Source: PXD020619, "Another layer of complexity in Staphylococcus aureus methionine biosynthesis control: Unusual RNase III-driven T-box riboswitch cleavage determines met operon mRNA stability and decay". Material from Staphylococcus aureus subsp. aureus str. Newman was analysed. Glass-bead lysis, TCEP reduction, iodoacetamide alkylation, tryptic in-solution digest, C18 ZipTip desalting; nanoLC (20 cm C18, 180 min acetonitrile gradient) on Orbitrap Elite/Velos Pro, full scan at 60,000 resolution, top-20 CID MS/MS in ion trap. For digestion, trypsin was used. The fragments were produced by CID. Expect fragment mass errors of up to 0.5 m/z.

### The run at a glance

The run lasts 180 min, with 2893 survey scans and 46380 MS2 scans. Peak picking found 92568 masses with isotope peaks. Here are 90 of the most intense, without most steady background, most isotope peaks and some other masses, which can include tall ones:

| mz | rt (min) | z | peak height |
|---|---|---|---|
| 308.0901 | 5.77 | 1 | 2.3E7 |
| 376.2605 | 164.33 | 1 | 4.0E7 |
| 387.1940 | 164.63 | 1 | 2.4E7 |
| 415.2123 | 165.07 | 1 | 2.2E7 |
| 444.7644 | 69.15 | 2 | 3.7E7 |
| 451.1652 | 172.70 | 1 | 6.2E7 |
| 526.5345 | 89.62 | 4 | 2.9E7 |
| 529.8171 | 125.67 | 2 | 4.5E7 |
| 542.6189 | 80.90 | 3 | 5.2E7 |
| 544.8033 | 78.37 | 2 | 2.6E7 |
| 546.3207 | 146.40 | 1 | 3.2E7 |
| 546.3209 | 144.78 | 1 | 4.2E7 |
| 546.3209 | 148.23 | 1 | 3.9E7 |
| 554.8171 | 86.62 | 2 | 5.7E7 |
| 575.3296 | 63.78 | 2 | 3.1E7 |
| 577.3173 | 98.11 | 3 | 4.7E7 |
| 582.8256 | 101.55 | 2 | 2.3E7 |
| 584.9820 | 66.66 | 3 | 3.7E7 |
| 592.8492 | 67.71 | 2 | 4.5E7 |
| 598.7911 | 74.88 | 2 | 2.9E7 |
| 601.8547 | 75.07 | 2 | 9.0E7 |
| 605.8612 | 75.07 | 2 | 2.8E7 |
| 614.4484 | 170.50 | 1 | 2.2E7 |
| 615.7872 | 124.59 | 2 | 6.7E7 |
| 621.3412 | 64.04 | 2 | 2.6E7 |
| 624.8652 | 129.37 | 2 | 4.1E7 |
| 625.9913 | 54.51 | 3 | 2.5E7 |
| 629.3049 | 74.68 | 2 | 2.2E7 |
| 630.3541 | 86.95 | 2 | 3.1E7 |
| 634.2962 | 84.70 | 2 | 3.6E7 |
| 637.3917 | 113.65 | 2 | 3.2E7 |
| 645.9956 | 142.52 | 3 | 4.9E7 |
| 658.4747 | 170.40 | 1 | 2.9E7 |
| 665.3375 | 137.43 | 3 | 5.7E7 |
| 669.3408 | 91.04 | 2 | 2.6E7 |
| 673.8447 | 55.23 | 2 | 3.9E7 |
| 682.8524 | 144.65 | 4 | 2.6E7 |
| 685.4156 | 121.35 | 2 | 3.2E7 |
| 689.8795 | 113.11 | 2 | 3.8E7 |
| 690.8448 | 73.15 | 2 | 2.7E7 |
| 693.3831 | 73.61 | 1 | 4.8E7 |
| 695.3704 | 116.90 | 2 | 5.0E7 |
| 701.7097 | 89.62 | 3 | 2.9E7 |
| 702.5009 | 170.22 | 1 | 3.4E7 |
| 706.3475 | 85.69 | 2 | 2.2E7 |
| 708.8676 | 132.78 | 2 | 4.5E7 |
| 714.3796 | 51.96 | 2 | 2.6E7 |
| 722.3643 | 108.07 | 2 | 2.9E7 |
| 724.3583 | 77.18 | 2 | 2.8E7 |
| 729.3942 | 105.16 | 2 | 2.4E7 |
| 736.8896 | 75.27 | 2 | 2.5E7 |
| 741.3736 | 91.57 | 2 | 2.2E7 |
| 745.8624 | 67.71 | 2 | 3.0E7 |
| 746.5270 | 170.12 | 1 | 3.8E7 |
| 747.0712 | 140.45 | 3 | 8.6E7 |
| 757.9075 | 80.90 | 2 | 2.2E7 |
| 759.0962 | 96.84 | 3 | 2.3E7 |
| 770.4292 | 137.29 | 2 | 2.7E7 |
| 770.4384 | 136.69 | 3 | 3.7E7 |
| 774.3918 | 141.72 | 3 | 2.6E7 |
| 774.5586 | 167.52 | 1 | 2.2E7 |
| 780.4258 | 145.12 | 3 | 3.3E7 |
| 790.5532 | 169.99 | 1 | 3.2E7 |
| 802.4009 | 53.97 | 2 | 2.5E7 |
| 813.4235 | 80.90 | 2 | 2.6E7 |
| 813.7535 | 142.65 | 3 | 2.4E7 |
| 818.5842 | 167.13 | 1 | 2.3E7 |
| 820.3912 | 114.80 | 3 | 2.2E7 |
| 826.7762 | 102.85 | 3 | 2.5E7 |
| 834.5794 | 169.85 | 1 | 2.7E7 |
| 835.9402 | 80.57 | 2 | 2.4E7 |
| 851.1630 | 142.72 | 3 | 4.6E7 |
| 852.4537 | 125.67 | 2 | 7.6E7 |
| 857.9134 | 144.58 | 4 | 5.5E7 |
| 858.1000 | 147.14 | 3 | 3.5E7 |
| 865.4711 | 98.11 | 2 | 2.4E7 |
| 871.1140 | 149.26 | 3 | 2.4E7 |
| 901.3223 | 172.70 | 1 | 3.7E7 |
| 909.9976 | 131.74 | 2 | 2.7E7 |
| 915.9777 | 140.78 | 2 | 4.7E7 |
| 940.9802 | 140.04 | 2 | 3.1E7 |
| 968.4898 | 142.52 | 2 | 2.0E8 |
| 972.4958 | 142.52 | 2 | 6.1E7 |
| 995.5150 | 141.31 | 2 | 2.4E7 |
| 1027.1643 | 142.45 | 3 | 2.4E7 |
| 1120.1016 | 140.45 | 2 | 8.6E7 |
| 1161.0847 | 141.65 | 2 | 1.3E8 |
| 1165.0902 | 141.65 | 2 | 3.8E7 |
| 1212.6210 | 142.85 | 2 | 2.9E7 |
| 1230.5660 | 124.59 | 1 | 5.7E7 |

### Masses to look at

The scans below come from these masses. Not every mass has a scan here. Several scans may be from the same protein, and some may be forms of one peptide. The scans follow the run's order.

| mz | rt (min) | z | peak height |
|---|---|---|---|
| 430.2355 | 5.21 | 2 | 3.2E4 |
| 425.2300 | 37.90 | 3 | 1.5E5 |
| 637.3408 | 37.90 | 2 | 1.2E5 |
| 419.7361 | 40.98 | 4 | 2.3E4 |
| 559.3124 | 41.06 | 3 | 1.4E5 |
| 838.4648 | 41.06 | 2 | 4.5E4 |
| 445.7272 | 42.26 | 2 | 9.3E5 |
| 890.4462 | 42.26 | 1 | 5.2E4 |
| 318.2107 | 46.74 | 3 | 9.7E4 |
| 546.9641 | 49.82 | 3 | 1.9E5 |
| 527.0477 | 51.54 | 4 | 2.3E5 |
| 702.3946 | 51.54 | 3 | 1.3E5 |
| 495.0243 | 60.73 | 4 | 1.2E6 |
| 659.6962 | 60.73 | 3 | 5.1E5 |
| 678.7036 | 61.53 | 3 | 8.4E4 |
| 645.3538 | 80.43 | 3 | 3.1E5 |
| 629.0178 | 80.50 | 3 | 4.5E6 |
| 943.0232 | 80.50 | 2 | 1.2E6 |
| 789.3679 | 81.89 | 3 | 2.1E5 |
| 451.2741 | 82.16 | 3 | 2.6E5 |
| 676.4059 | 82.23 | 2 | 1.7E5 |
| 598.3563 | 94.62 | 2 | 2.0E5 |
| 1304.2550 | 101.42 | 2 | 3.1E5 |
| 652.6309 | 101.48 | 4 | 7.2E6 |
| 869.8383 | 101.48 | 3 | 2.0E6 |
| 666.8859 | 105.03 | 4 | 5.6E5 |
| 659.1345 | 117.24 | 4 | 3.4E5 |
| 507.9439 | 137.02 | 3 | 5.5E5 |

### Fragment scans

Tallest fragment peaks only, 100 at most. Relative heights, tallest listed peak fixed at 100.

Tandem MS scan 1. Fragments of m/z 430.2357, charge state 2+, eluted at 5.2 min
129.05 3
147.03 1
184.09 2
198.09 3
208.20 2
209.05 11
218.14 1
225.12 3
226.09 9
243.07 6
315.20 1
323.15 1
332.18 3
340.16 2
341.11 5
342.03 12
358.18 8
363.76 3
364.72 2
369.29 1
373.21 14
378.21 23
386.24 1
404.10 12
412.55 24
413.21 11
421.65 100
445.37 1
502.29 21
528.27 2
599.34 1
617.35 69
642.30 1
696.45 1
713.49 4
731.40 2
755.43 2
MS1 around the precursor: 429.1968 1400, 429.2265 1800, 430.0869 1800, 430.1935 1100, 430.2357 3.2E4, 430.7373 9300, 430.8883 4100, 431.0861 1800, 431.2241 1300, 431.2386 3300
Potential peptides:
1) NKDGINAK (99%)
Peak labels:
129.05  y1-H2O
218.14  y2
225.12  b2-H2O
226.09  b2-NH3
243.07  b2
332.18  y3
341.11  b3-NH3
358.18  b3
373.21  y7++
421.65  p-H2O++
502.29  y5
528.27  b5
617.35  y6
642.30  b6
713.49  b7

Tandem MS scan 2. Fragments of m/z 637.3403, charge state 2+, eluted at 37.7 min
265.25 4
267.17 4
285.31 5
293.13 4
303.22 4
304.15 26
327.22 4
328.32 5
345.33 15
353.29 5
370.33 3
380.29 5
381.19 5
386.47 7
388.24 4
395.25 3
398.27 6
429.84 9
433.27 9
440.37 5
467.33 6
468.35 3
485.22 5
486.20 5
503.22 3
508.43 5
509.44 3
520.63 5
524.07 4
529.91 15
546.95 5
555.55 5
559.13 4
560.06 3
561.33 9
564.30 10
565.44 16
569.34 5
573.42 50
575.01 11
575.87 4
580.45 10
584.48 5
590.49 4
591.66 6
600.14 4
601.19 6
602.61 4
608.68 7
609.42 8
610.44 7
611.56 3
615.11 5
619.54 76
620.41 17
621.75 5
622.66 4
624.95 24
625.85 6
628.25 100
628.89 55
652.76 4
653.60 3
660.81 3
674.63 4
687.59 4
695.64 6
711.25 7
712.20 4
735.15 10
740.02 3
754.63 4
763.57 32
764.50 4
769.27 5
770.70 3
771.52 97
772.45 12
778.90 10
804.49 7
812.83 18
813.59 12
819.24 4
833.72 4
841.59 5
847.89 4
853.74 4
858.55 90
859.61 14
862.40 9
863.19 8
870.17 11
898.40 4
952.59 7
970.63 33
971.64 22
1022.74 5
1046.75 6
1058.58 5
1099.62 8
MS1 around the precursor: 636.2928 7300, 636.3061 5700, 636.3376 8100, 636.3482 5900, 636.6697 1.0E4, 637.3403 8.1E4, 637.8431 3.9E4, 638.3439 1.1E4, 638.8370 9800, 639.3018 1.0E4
Potential peptides:
1) GASSLSPLKEER (99%)
Peak labels:
303.22  b4
304.15  y2
398.27  b5-H2O
429.84  y7++
433.27  y3
503.22  b6
529.91  y9++
561.33  y4
573.42  y10++
628.25  p-H2O++
771.52  y6
772.45  y6 iso1
841.59  b9
858.55  y7
859.61  y7 iso1
952.59  b10-H2O
970.63  b10
971.64  y8
1058.58  y9
1099.62  b11

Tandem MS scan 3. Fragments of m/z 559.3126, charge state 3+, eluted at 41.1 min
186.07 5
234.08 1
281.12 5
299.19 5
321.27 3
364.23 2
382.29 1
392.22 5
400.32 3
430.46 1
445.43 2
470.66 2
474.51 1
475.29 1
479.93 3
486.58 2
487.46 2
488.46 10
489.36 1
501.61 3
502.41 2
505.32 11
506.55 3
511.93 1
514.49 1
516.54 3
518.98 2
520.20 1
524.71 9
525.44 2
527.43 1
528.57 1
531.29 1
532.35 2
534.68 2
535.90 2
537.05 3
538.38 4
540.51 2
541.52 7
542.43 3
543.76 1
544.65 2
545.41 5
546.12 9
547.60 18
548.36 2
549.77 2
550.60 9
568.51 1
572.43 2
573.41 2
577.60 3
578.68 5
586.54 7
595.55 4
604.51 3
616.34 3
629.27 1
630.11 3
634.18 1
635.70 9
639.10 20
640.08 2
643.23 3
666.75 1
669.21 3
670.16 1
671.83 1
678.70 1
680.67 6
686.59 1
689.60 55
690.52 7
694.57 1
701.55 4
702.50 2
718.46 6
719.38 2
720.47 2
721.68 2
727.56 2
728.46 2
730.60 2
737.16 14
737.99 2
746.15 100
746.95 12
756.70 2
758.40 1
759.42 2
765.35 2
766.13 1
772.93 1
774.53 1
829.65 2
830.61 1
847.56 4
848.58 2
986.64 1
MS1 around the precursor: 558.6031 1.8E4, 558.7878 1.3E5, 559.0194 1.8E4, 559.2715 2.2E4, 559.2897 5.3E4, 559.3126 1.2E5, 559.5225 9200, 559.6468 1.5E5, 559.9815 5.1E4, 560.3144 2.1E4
Potential peptides:
1) GKLTSVDKENVLASSK (99%)
Peak labels:
186.07  b2
299.19  b3
321.27  y3
392.22  y4
400.32  b4
488.46  y9++
505.32  y5
546.12  y10++
595.55  y11++
604.51  y6
639.10  y12++
689.60  y13++
718.46  y7
719.38  y7 iso1
737.16  y14-H2O++
746.15  y14++
847.56  y8
848.58  y8 iso1

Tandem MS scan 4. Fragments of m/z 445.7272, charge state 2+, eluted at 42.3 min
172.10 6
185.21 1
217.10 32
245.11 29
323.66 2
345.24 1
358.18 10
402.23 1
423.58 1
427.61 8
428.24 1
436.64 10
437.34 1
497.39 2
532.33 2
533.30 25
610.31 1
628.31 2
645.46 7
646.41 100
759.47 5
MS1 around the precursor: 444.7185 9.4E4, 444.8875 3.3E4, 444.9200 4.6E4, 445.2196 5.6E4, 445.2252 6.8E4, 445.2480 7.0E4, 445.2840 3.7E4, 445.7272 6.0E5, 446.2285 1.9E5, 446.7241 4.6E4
Potential peptides:
1) MILSTC(cam)R(+10) (99%)
Peak labels:
185.21  y1
217.10  a2
245.11  b2
345.24  y2
358.18  b3
436.64  p-H2O++
533.30  y4
646.41  y5
759.47  y6

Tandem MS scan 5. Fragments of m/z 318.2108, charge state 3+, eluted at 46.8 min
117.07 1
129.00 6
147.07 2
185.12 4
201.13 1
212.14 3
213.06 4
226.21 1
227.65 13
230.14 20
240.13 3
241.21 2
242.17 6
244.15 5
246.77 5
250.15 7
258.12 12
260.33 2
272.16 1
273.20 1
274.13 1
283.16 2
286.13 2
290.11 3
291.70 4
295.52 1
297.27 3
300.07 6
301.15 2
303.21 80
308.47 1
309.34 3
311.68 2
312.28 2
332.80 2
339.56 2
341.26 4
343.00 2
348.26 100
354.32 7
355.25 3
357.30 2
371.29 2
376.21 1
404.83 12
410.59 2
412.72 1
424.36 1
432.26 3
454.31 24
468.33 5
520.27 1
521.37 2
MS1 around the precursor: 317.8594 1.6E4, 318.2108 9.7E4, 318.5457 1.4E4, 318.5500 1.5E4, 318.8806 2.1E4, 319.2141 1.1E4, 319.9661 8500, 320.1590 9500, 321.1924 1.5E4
Potential peptides:
1) (cam)-SLLKPLPK (80%)
2) anything else (20%)
Peak labels:
227.65  y4++
230.14  a2
240.13  b2-H2O
244.15  y2
250.15  b4++
258.12  b2
291.70  y5++
348.26  y6++
404.83  y7++
454.31  y4

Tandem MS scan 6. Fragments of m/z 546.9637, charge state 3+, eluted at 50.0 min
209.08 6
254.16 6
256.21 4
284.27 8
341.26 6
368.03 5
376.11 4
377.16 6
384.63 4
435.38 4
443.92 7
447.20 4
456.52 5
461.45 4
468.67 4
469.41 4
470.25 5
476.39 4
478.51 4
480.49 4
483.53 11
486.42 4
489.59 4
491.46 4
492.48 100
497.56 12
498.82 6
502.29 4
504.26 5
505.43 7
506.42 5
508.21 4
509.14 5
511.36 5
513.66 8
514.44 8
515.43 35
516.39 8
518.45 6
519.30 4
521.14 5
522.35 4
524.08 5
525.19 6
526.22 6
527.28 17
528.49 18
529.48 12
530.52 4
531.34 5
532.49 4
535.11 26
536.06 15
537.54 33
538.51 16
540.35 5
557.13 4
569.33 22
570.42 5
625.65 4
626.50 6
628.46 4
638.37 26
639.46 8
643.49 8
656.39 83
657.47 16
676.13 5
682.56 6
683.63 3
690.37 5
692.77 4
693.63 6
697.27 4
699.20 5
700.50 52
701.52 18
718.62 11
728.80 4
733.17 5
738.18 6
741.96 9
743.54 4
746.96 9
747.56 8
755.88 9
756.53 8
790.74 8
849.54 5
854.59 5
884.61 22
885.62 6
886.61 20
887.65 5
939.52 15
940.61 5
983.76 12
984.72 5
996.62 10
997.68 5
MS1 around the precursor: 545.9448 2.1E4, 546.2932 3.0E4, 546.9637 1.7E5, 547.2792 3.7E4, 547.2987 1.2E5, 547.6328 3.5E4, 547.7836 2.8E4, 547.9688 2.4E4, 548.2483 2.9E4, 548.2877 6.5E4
Potential peptides:
1) RPSPMSPWGKPTLGK (99%)
Peak labels:
254.16  b2
341.26  b3
483.53  y9-H2O++
492.48  y9++
515.43  y5
516.39  y5 iso1
569.33  b5
570.42  b5 iso1
638.37  b6-H2O
643.49  y6
656.39  b6
657.47  b6 iso1
700.50  y7
701.52  y7 iso1
718.62  b13++
741.96  y14++
746.96  b14++
886.61  y8
887.65  y8 iso1
939.52  b8
940.61  b8 iso1
983.76  y9
984.72  y9 iso1
996.62  b9
997.68  b9 iso1

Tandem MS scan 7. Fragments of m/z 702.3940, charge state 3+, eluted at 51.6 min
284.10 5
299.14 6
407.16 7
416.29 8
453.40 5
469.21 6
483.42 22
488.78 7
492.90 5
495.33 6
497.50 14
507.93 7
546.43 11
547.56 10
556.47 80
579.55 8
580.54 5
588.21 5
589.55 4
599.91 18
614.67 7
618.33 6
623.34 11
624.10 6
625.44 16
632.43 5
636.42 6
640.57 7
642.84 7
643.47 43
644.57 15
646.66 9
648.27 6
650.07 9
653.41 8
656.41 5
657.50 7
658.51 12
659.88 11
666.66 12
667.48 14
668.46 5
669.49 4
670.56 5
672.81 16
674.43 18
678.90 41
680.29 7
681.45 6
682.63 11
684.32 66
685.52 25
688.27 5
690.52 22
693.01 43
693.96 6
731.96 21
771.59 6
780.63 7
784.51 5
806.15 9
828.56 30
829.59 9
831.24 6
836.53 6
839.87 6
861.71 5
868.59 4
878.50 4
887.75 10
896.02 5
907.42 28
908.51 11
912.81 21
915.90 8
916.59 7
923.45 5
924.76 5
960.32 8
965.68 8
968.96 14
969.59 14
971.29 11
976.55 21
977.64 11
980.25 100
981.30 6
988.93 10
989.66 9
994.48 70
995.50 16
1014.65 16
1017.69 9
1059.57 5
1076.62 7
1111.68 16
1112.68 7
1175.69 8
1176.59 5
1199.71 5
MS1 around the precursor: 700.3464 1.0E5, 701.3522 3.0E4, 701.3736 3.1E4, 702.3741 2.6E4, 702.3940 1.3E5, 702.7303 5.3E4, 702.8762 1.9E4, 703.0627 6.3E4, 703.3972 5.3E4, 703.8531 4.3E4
Potential peptides:
1) APIGRPSPMSPWGKPTLGKK (99%)
Peak labels:
495.33  b5
546.43  y5 or b11++
556.47  y10++
599.91  y11++
625.44  y6-H2O
643.47  y6
644.57  y6 iso1
646.66  y18+++
678.90  y19+++
731.96  b14++
780.63  b15++
806.15  y15++
828.56  y8
829.59  y8 iso1
887.75  b17++
907.42  b9
908.51  b9 iso1
912.81  y17++
915.90  b18++
968.96  y18++
971.29  b19-H2O++
976.55  b10-H2O
977.64  b10-H2O iso1
980.25  b19++
994.48  b10
995.50  b10 iso1
1014.65  y9
1017.69  y19++
1111.68  y10
1112.68  y10 iso1

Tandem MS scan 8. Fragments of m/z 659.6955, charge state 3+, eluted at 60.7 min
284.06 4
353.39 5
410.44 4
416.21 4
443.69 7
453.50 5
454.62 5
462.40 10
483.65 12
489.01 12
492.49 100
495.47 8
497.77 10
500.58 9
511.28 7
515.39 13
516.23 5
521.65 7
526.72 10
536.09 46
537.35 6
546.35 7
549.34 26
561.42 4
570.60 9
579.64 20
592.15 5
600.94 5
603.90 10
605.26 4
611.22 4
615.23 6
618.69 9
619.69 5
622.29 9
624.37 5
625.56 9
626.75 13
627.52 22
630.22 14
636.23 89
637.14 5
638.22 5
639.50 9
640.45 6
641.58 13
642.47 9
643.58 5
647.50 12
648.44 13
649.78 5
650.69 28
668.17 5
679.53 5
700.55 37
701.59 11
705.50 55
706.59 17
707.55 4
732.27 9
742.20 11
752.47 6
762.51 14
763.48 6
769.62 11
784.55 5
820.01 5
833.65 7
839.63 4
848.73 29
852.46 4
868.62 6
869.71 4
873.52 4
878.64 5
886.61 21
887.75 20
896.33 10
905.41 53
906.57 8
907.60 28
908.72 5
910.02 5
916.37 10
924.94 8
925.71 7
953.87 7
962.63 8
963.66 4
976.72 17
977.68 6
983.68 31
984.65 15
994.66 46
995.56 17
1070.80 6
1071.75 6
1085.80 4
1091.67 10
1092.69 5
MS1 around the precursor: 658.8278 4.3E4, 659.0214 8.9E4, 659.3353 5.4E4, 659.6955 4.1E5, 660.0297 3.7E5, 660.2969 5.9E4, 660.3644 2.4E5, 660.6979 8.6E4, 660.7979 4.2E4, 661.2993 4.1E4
Relative to scan 7, the neutral mass is about 128.10 Da lighter. Shared peaks include that scan's b5, b9, b10, b14++ and b18++. Shifted by that mass, divided by the ion's charge: scan 7's y6 to 515.39 (y5 here), y8 to 700.55 (y7 here), y9 to 886.61 (y8 here), y10 to 983.68 (y9 here), y10++ to 492.49 (y9++ here).
Potential peptides:
1) APIGRPSPMSPWGKPTLGK (99%)
Peak labels:
492.49  y9++
495.47  b5
497.77  b10++
515.39  y5
516.23  y5 iso1
536.09  y10++
546.35  b11++
636.23  y18+++
639.50  b12++
679.53  b7
700.55  y7
701.59  y7 iso1
732.27  b14++
742.20  y14++
820.01  y15++
848.73  y16++
868.62  y8-H2O
886.61  y8
905.41  y17++
907.60  b9
908.72  b9 iso1
916.37  b18++
983.68  y9
984.65  y9 iso1
994.66  b10
995.56  b10 iso1
1070.80  y10
1091.67  b11
1092.69  b11 iso1

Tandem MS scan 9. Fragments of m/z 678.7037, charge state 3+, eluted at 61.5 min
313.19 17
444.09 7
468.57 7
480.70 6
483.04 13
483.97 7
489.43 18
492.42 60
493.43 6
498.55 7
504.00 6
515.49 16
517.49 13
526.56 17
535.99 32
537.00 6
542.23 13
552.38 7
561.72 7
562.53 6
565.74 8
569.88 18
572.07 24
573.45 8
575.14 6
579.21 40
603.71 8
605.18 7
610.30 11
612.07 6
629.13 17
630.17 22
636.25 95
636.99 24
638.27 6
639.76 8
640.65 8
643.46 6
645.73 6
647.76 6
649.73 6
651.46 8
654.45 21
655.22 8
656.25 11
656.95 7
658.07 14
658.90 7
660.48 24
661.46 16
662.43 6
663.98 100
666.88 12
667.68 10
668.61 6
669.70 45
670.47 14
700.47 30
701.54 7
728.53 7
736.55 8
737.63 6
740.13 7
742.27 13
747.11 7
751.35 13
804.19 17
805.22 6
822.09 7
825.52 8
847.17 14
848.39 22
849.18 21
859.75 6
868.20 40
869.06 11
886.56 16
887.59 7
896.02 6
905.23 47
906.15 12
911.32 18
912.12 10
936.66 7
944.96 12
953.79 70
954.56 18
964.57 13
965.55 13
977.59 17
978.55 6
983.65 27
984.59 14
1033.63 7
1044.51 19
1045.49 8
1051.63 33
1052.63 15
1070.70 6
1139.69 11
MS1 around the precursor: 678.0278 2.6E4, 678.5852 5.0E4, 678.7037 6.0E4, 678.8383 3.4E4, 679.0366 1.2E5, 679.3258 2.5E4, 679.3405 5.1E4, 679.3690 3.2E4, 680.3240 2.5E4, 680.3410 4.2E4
Compared with scan 8, this peptide measures about 57.02 Da heavier. Recurring here: scan 8's y9, y9++, y10, y10++, y14++, y16++, y17++ and y18+++. Shifted by that mass, divided by the ion's charge: that scan's b5 to 552.38, b7 to 736.55, b9 to 964.57, b10 to 1051.63, b10++ to 526.56.
Potential peptides:
1) (cam)-APIGRPSPMSPWGKPTLGK (80%)
2) anything else (20%)
Peak labels:
483.04  b9++
492.42  y9++
515.49  y5
517.49  b10-H2O++
526.56  b10++
535.99  y10++
552.38  b5
636.25  y18+++
643.46  y6
700.47  y7
701.54  y7 iso1
736.55  b7
742.27  y14++
848.39  y16++
859.75  b16++
886.56  y8
887.59  y8 iso1
905.23  y17++
953.79  y18++
964.57  b9
983.65  y9
984.59  y9 iso1
1051.63  b10
1052.63  b10 iso1
1070.70  y10

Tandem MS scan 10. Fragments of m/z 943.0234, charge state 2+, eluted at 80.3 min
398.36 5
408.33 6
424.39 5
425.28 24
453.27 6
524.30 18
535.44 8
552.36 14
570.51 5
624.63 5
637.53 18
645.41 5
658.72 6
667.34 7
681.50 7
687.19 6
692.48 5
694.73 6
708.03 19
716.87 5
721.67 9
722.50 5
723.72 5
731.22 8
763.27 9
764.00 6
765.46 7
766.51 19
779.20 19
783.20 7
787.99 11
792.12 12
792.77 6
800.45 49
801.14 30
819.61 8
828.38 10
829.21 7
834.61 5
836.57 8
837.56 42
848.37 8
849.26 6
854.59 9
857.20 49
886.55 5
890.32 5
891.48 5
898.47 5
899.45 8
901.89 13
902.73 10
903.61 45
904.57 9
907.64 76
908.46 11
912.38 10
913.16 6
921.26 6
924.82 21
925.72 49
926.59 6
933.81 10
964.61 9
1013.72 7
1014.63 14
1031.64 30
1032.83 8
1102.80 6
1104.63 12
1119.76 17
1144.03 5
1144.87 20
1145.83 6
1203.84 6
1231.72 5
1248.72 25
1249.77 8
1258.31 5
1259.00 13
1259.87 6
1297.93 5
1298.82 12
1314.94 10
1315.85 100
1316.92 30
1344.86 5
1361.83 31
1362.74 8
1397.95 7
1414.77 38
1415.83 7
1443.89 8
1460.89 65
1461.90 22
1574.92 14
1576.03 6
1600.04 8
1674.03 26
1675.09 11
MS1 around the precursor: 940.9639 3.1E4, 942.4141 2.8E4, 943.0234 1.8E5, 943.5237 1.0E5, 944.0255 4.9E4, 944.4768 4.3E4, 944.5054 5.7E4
Potential peptides:
1) ATIGQVGNLQHELVNVGK(+8) (99%)
Peak labels:
408.33  y4-NH3
425.28  y4
453.27  b5-H2O
524.30  y5
552.36  b6-H2O
570.51  b6
637.53  y6
708.03  y13++
766.51  y7
787.99  b15++
800.45  y15++
836.57  b9-H2O
837.56  b16++ or b9-NH3
854.59  b9
857.20  y16++
886.55  y8-NH3
903.61  y8
904.57  y8 iso1
907.64  y17++
964.61  b10-H2O
1013.72  y9-H2O
1014.63  y9-NH3
1031.64  y9
1032.83  y9 iso1
1102.80  b11-NH3
1119.76  b11
1144.87  y10
1145.83  y10 iso1
1231.72  b12-NH3
1248.72  b12
1249.77  b12 iso1
1298.82  y12-NH3
1315.85  y12
1316.92  y12 iso1
1344.86  b13-NH3
1361.83  b13
1362.74  b13 iso1
1414.77  y13
1415.83  y13 iso1
1443.89  b14-NH3
1460.89  b14
1461.90  b14 iso1
1574.92  b15
1576.03  b15 iso1
1600.04  y15
1674.03  b16
1675.09  b16 iso1

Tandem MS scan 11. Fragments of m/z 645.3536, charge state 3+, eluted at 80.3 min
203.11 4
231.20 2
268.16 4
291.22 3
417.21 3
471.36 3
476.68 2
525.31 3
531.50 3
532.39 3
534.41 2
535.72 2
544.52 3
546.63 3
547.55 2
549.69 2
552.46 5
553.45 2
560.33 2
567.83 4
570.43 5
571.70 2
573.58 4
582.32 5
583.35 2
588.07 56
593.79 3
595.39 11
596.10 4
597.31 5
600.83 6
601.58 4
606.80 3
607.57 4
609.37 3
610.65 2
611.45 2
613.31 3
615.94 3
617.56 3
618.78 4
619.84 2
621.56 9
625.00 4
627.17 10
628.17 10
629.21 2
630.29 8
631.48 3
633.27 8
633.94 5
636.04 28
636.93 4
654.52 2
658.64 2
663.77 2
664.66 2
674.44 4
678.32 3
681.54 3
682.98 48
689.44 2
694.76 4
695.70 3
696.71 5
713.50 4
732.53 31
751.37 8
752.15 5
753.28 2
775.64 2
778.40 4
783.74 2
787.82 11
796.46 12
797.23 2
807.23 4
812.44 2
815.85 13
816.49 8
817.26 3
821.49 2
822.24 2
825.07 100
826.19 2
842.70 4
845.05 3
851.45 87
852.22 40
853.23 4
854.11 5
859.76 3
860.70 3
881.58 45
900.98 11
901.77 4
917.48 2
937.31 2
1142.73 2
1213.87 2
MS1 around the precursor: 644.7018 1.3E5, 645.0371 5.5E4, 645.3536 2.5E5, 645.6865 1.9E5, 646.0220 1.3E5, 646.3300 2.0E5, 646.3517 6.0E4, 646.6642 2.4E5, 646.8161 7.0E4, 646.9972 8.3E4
Potential peptides: no reliable match

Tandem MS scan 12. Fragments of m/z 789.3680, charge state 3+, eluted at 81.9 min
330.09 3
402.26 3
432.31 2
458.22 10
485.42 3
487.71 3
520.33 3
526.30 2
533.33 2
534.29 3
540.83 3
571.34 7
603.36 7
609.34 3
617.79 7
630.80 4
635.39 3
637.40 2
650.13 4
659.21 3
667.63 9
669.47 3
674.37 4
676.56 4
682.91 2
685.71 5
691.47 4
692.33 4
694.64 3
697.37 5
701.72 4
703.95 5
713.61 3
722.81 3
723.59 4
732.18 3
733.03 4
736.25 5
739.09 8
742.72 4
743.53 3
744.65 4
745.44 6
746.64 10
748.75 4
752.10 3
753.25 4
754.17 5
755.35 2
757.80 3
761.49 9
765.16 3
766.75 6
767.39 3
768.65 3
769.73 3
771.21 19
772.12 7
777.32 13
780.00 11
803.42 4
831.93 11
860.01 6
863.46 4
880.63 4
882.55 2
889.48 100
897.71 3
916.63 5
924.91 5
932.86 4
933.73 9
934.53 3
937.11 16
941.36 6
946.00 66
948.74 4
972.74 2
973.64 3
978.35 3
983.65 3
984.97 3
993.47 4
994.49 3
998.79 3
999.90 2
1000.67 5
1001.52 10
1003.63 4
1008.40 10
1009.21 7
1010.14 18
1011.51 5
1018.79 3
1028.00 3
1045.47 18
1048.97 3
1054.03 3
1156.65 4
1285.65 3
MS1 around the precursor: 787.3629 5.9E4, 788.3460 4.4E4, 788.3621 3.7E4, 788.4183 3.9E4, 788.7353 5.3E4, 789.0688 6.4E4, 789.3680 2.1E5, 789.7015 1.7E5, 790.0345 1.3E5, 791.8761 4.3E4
Potential peptides:
1) EFAQLN(deam)GEEINEQPSNFKDR (98%)
Peak labels:
458.22  b4-H2O
739.09  y12++
746.64  y19+++
761.49  b7
831.93  y14++
863.46  y7
889.48  y15++
937.11  y16-H2O++
946.00  y16++
1010.14  y17++
1045.47  y18++

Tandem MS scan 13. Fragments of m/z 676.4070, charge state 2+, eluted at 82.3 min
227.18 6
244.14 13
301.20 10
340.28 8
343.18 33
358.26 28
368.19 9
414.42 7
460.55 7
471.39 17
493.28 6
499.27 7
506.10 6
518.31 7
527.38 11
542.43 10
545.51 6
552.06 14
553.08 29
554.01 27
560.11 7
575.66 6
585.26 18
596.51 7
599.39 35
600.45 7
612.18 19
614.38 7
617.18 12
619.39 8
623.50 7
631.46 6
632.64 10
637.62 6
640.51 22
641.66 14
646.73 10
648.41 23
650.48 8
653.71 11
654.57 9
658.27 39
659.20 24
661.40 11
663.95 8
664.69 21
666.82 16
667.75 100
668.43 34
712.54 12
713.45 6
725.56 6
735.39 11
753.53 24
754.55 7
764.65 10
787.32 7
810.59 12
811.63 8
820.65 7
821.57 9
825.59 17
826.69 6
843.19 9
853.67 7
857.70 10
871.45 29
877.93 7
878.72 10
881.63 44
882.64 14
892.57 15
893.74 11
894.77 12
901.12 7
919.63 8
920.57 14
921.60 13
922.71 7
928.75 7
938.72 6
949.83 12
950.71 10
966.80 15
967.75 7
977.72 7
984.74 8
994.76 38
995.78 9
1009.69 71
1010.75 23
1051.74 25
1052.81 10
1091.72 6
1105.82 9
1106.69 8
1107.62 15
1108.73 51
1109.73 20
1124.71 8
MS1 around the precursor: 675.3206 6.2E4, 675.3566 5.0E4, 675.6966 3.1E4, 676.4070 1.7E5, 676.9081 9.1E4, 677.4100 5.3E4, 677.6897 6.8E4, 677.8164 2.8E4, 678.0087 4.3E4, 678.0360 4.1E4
Potential peptides:
1) RADAILLGAIGGPK (99%)
Peak labels:
227.18  y2-NH3
244.14  y2
301.20  y3
340.28  y4-H2O
343.18  b3
358.26  y4
414.42  b4
471.39  y5
499.27  a5
527.38  b5
542.43  y6
599.39  y7
600.45  y7 iso1
623.50  b6-NH3
640.51  b6
667.75  p-H2O++
712.54  y8
713.45  y8 iso1
725.56  a7
753.53  b7
754.55  b7 iso1
810.59  b8
811.63  b8 iso1
825.59  y9
826.69  y9 iso1
853.67  a9
881.63  b9
882.64  b9 iso1
938.72  y10
977.72  b10-NH3
994.76  b10
995.78  b10 iso1
1009.69  y11
1010.75  y11 iso1
1051.74  b11
1052.81  b11 iso1
1091.72  b12-NH3
1108.73  b12
1109.73  b12 iso1
1124.71  y12

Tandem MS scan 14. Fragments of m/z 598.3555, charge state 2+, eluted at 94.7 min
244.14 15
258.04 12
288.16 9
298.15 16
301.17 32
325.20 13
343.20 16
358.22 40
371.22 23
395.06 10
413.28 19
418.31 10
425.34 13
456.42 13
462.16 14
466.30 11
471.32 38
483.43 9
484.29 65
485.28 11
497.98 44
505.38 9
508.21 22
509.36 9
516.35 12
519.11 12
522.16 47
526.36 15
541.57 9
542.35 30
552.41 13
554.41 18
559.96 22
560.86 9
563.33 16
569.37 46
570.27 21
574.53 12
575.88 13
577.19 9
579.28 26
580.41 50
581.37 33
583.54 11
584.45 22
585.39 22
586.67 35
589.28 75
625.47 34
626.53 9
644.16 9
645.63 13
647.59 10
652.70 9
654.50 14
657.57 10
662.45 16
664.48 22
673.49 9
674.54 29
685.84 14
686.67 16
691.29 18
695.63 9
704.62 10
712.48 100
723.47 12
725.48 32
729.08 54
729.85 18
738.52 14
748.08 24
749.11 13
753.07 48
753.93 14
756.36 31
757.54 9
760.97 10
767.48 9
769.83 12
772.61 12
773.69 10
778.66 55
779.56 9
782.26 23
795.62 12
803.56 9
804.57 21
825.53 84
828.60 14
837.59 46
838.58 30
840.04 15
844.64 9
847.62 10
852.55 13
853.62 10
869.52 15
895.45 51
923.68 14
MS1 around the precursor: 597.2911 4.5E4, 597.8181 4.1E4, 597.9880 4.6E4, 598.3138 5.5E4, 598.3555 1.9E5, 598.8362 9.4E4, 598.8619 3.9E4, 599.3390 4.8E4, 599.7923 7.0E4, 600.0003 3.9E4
Compared with scan 13, this peptide measures about 156.10 Da lighter. Shared peaks include scan 13's y2, y3, y4, y5, y6, y8 and y9. Shifted by that mass: that scan's b4 to 258.04 (b3 here), b5 to 371.22 (b4 here), b6 to 484.29 (b5 here), b9 to 725.48 (b8 here), b11 to 895.45 (b10 here).
Potential peptides:
1) ADAILLGAIGGPK (99%)
Peak labels:
244.14  y2
258.04  b3
301.17  y3
343.20  a4
358.22  y4
371.22  b4
466.30  b5-H2O
471.32  y5
484.29  b5
485.28  b5 iso1
542.35  y6
589.28  p-H2O++
712.48  y8
725.48  b8
825.53  y9
895.45  b10

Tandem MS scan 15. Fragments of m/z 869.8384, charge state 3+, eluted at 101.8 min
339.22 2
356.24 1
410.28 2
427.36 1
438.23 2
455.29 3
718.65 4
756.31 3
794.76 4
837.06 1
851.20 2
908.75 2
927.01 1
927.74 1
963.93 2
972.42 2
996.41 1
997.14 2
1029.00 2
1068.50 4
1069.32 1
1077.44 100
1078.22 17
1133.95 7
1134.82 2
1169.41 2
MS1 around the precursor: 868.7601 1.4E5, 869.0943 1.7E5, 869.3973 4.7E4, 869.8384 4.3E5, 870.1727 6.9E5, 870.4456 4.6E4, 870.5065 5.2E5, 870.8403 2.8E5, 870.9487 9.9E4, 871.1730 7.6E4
Potential peptides:
1) VGNALPLQNIPVGTVVHNIELKPGK (90%)
Peak labels:
438.23  b5-NH3
455.29  b5
718.65  y20+++
756.31  y21+++
794.76  y15++
1029.00  y19++
1077.44  y20++
1133.95  y21++

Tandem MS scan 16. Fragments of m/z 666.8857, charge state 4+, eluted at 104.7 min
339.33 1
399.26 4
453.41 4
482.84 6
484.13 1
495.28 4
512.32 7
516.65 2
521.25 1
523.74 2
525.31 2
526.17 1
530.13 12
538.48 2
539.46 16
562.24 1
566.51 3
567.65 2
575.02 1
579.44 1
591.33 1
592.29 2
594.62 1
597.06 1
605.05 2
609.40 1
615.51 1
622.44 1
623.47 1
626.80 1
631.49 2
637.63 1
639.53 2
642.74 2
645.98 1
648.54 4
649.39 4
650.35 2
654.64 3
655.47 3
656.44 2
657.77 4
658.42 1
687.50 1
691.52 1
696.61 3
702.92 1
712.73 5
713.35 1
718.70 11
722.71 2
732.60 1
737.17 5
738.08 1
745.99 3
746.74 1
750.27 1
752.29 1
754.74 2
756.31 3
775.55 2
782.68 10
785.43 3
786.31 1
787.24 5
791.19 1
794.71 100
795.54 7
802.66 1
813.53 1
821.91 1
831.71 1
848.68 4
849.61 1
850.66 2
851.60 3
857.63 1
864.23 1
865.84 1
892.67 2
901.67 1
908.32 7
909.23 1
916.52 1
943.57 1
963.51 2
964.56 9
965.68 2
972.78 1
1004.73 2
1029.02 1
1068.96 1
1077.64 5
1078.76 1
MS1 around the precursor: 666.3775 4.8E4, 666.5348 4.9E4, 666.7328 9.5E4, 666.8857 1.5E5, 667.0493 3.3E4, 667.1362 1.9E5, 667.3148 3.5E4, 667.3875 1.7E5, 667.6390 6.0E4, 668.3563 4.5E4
Potential peptides:
1) (cam)-VGNALPLQNIPVGTVVHNIELKPGK (35%)
2) anything else (65%)
Peak labels:
399.26  b4
495.28  b5-NH3
512.32  b5
530.13  y15+++
539.46  b10++
696.61  y13++
718.70  y20+++
745.99  y14++
794.71  y15++
850.66  b8
908.32  y17++
964.56  b9
965.68  b9 iso1
1077.64  b10
1078.76  b10 iso1

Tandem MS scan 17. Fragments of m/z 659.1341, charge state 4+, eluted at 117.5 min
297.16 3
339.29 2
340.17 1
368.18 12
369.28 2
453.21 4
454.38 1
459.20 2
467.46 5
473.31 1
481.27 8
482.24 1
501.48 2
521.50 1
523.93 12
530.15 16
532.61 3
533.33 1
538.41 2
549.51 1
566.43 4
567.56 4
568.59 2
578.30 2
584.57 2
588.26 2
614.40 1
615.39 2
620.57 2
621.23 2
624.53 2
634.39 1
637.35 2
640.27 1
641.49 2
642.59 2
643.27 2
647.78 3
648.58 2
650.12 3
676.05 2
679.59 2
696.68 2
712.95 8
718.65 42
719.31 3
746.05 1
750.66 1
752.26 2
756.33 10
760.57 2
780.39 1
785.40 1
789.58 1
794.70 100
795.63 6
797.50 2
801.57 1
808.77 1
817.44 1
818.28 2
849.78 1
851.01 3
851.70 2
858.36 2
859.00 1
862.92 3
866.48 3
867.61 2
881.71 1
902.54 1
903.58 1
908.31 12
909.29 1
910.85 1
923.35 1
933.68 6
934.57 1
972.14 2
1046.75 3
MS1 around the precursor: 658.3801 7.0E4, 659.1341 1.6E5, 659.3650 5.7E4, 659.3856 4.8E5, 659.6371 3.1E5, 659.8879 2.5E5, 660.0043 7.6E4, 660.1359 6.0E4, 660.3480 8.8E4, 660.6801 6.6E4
Compared with scan 15, this peptide measures about 26.01 Da heavier. Recurring here: that scan's y15++, y20+++ and y21+++. Shifted by that mass: scan 15's b5 to 481.27.
Potential peptides:
1) (+26)-VGNALPLQNIPVGTVVHNIELKPGK (85%)
2) anything else (15%)
Peak labels:
297.16  b3
368.18  b4
369.28  b4 iso1
481.27  b5
482.24  b5 iso1
523.93  b10++
530.15  y15+++
641.49  b13-H2O++
696.68  y13++
718.65  y20+++
756.33  y21+++
794.70  y15++
851.01  y16++
908.31  y17++

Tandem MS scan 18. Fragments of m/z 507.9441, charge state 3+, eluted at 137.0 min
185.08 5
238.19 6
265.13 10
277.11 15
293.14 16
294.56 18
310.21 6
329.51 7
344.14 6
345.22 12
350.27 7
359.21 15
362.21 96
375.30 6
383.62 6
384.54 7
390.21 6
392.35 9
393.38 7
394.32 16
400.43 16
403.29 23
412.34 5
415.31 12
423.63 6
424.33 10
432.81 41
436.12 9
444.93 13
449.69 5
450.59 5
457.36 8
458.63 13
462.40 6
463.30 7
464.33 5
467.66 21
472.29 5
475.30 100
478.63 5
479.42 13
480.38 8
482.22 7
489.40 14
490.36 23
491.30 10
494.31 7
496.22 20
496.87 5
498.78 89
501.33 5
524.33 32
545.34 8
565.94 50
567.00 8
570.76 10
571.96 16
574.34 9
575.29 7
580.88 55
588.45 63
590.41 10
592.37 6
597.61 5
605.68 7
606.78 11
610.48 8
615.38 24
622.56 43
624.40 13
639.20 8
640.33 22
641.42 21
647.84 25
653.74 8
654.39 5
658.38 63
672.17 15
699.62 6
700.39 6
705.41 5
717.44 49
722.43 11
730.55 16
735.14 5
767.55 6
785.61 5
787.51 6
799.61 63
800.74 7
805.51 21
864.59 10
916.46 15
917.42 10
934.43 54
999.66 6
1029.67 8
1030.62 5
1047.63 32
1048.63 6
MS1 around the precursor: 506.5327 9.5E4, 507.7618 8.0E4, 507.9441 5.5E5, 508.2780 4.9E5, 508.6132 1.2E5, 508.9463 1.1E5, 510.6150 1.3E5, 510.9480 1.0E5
Potential peptides:
1) LNTTDIFEILSQK (99%)
Peak labels:
238.19  y4++
345.22  y3-NH3
359.21  y6++
362.21  y3
394.32  b7-H2O++
403.29  b7++
412.34  b4-H2O
432.81  y7++
457.36  y4-H2O
467.66  b8++
475.30  y4
489.40  y8++
524.33  b9++
545.34  b5
571.96  b10-H2O++
580.88  b10++
588.45  y5
615.38  b11-H2O++
624.40  b11++
640.33  b6-H2O
647.84  y11++
658.38  b6
700.39  y6-NH3
717.44  y6
805.51  b7
864.59  y7
916.46  b8-H2O
917.42  b8-H2O iso1
934.43  b8
1047.63  b9
1048.63  b9 iso1

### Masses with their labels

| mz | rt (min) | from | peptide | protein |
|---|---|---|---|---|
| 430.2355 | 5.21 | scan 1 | NKDGINAK | rplB |
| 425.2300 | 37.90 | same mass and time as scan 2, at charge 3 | GASSLSPLKEER | leuB |
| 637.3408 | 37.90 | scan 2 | GASSLSPLKEER | leuB |
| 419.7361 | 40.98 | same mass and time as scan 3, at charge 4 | GKLTSVDKENVLASSK | leuB |
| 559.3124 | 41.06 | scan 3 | GKLTSVDKENVLASSK | leuB |
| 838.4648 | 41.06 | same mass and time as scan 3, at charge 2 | GKLTSVDKENVLASSK | leuB |
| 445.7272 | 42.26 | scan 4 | MILSTC(cam)R(+10) | rplB |
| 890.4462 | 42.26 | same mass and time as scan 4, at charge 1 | MILSTC(cam)R(+10) | rplB |
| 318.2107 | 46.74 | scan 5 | (cam)-SLLKPLPK (uncertain) | rplB, if the peptide is right |
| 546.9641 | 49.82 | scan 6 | RPSPMSPWGKPTLGK | rplB |
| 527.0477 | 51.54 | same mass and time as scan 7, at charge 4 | APIGRPSPMSPWGKPTLGKK | rplB |
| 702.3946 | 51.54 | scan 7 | APIGRPSPMSPWGKPTLGKK | rplB |
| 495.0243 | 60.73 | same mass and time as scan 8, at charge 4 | APIGRPSPMSPWGKPTLGK | rplB |
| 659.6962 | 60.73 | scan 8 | APIGRPSPMSPWGKPTLGK | rplB |
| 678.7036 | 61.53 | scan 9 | (cam)-APIGRPSPMSPWGKPTLGK (uncertain) | rplB, if the peptide is right |
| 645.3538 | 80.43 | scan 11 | no label | - |
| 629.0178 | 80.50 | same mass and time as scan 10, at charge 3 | ATIGQVGNLQHELVNVGK(+8) | rplB |
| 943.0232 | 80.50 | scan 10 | ATIGQVGNLQHELVNVGK(+8) | rplB |
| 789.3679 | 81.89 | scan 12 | EFAQLN(deam)GEEINEQPSNFKDR | dnaJ |
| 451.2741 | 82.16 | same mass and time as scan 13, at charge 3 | RADAILLGAIGGPK | leuB |
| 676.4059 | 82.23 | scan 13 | RADAILLGAIGGPK | leuB |
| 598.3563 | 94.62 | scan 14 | ADAILLGAIGGPK | leuB |
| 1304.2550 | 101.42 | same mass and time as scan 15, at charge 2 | VGNALPLQNIPVGTVVHNIELKPGK | rplB |
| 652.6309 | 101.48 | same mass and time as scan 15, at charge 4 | VGNALPLQNIPVGTVVHNIELKPGK | rplB |
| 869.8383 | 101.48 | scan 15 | VGNALPLQNIPVGTVVHNIELKPGK | rplB |
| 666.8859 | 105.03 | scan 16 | (cam)-VGNALPLQNIPVGTVVHNIELKPGK (only a guess) | rplB, if the peptide is right |
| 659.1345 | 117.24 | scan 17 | (+26)-VGNALPLQNIPVGTVVHNIELKPGK | rplB |
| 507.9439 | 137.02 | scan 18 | LNTTDIFEILSQK | leuB |

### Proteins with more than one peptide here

- Scans 1, 4, 6, 7, 8, 10, 15 and 17: 7 peptides of Large ribosomal subunit protein uL2 (rplB, A6QJ89). These scans cover residues 70-77, 126-150, 183-207 and 239-258 of its 277 residues. Scans 5, 9 and 16 may belong here too.
- Scans 2, 3, 13, 14 and 18: 5 peptides of 3-isopropylmalate dehydrogenase (leuB, P65100). These scans cover residues 65-78, 111-122, 178-193 and 333-345 of its 348 residues.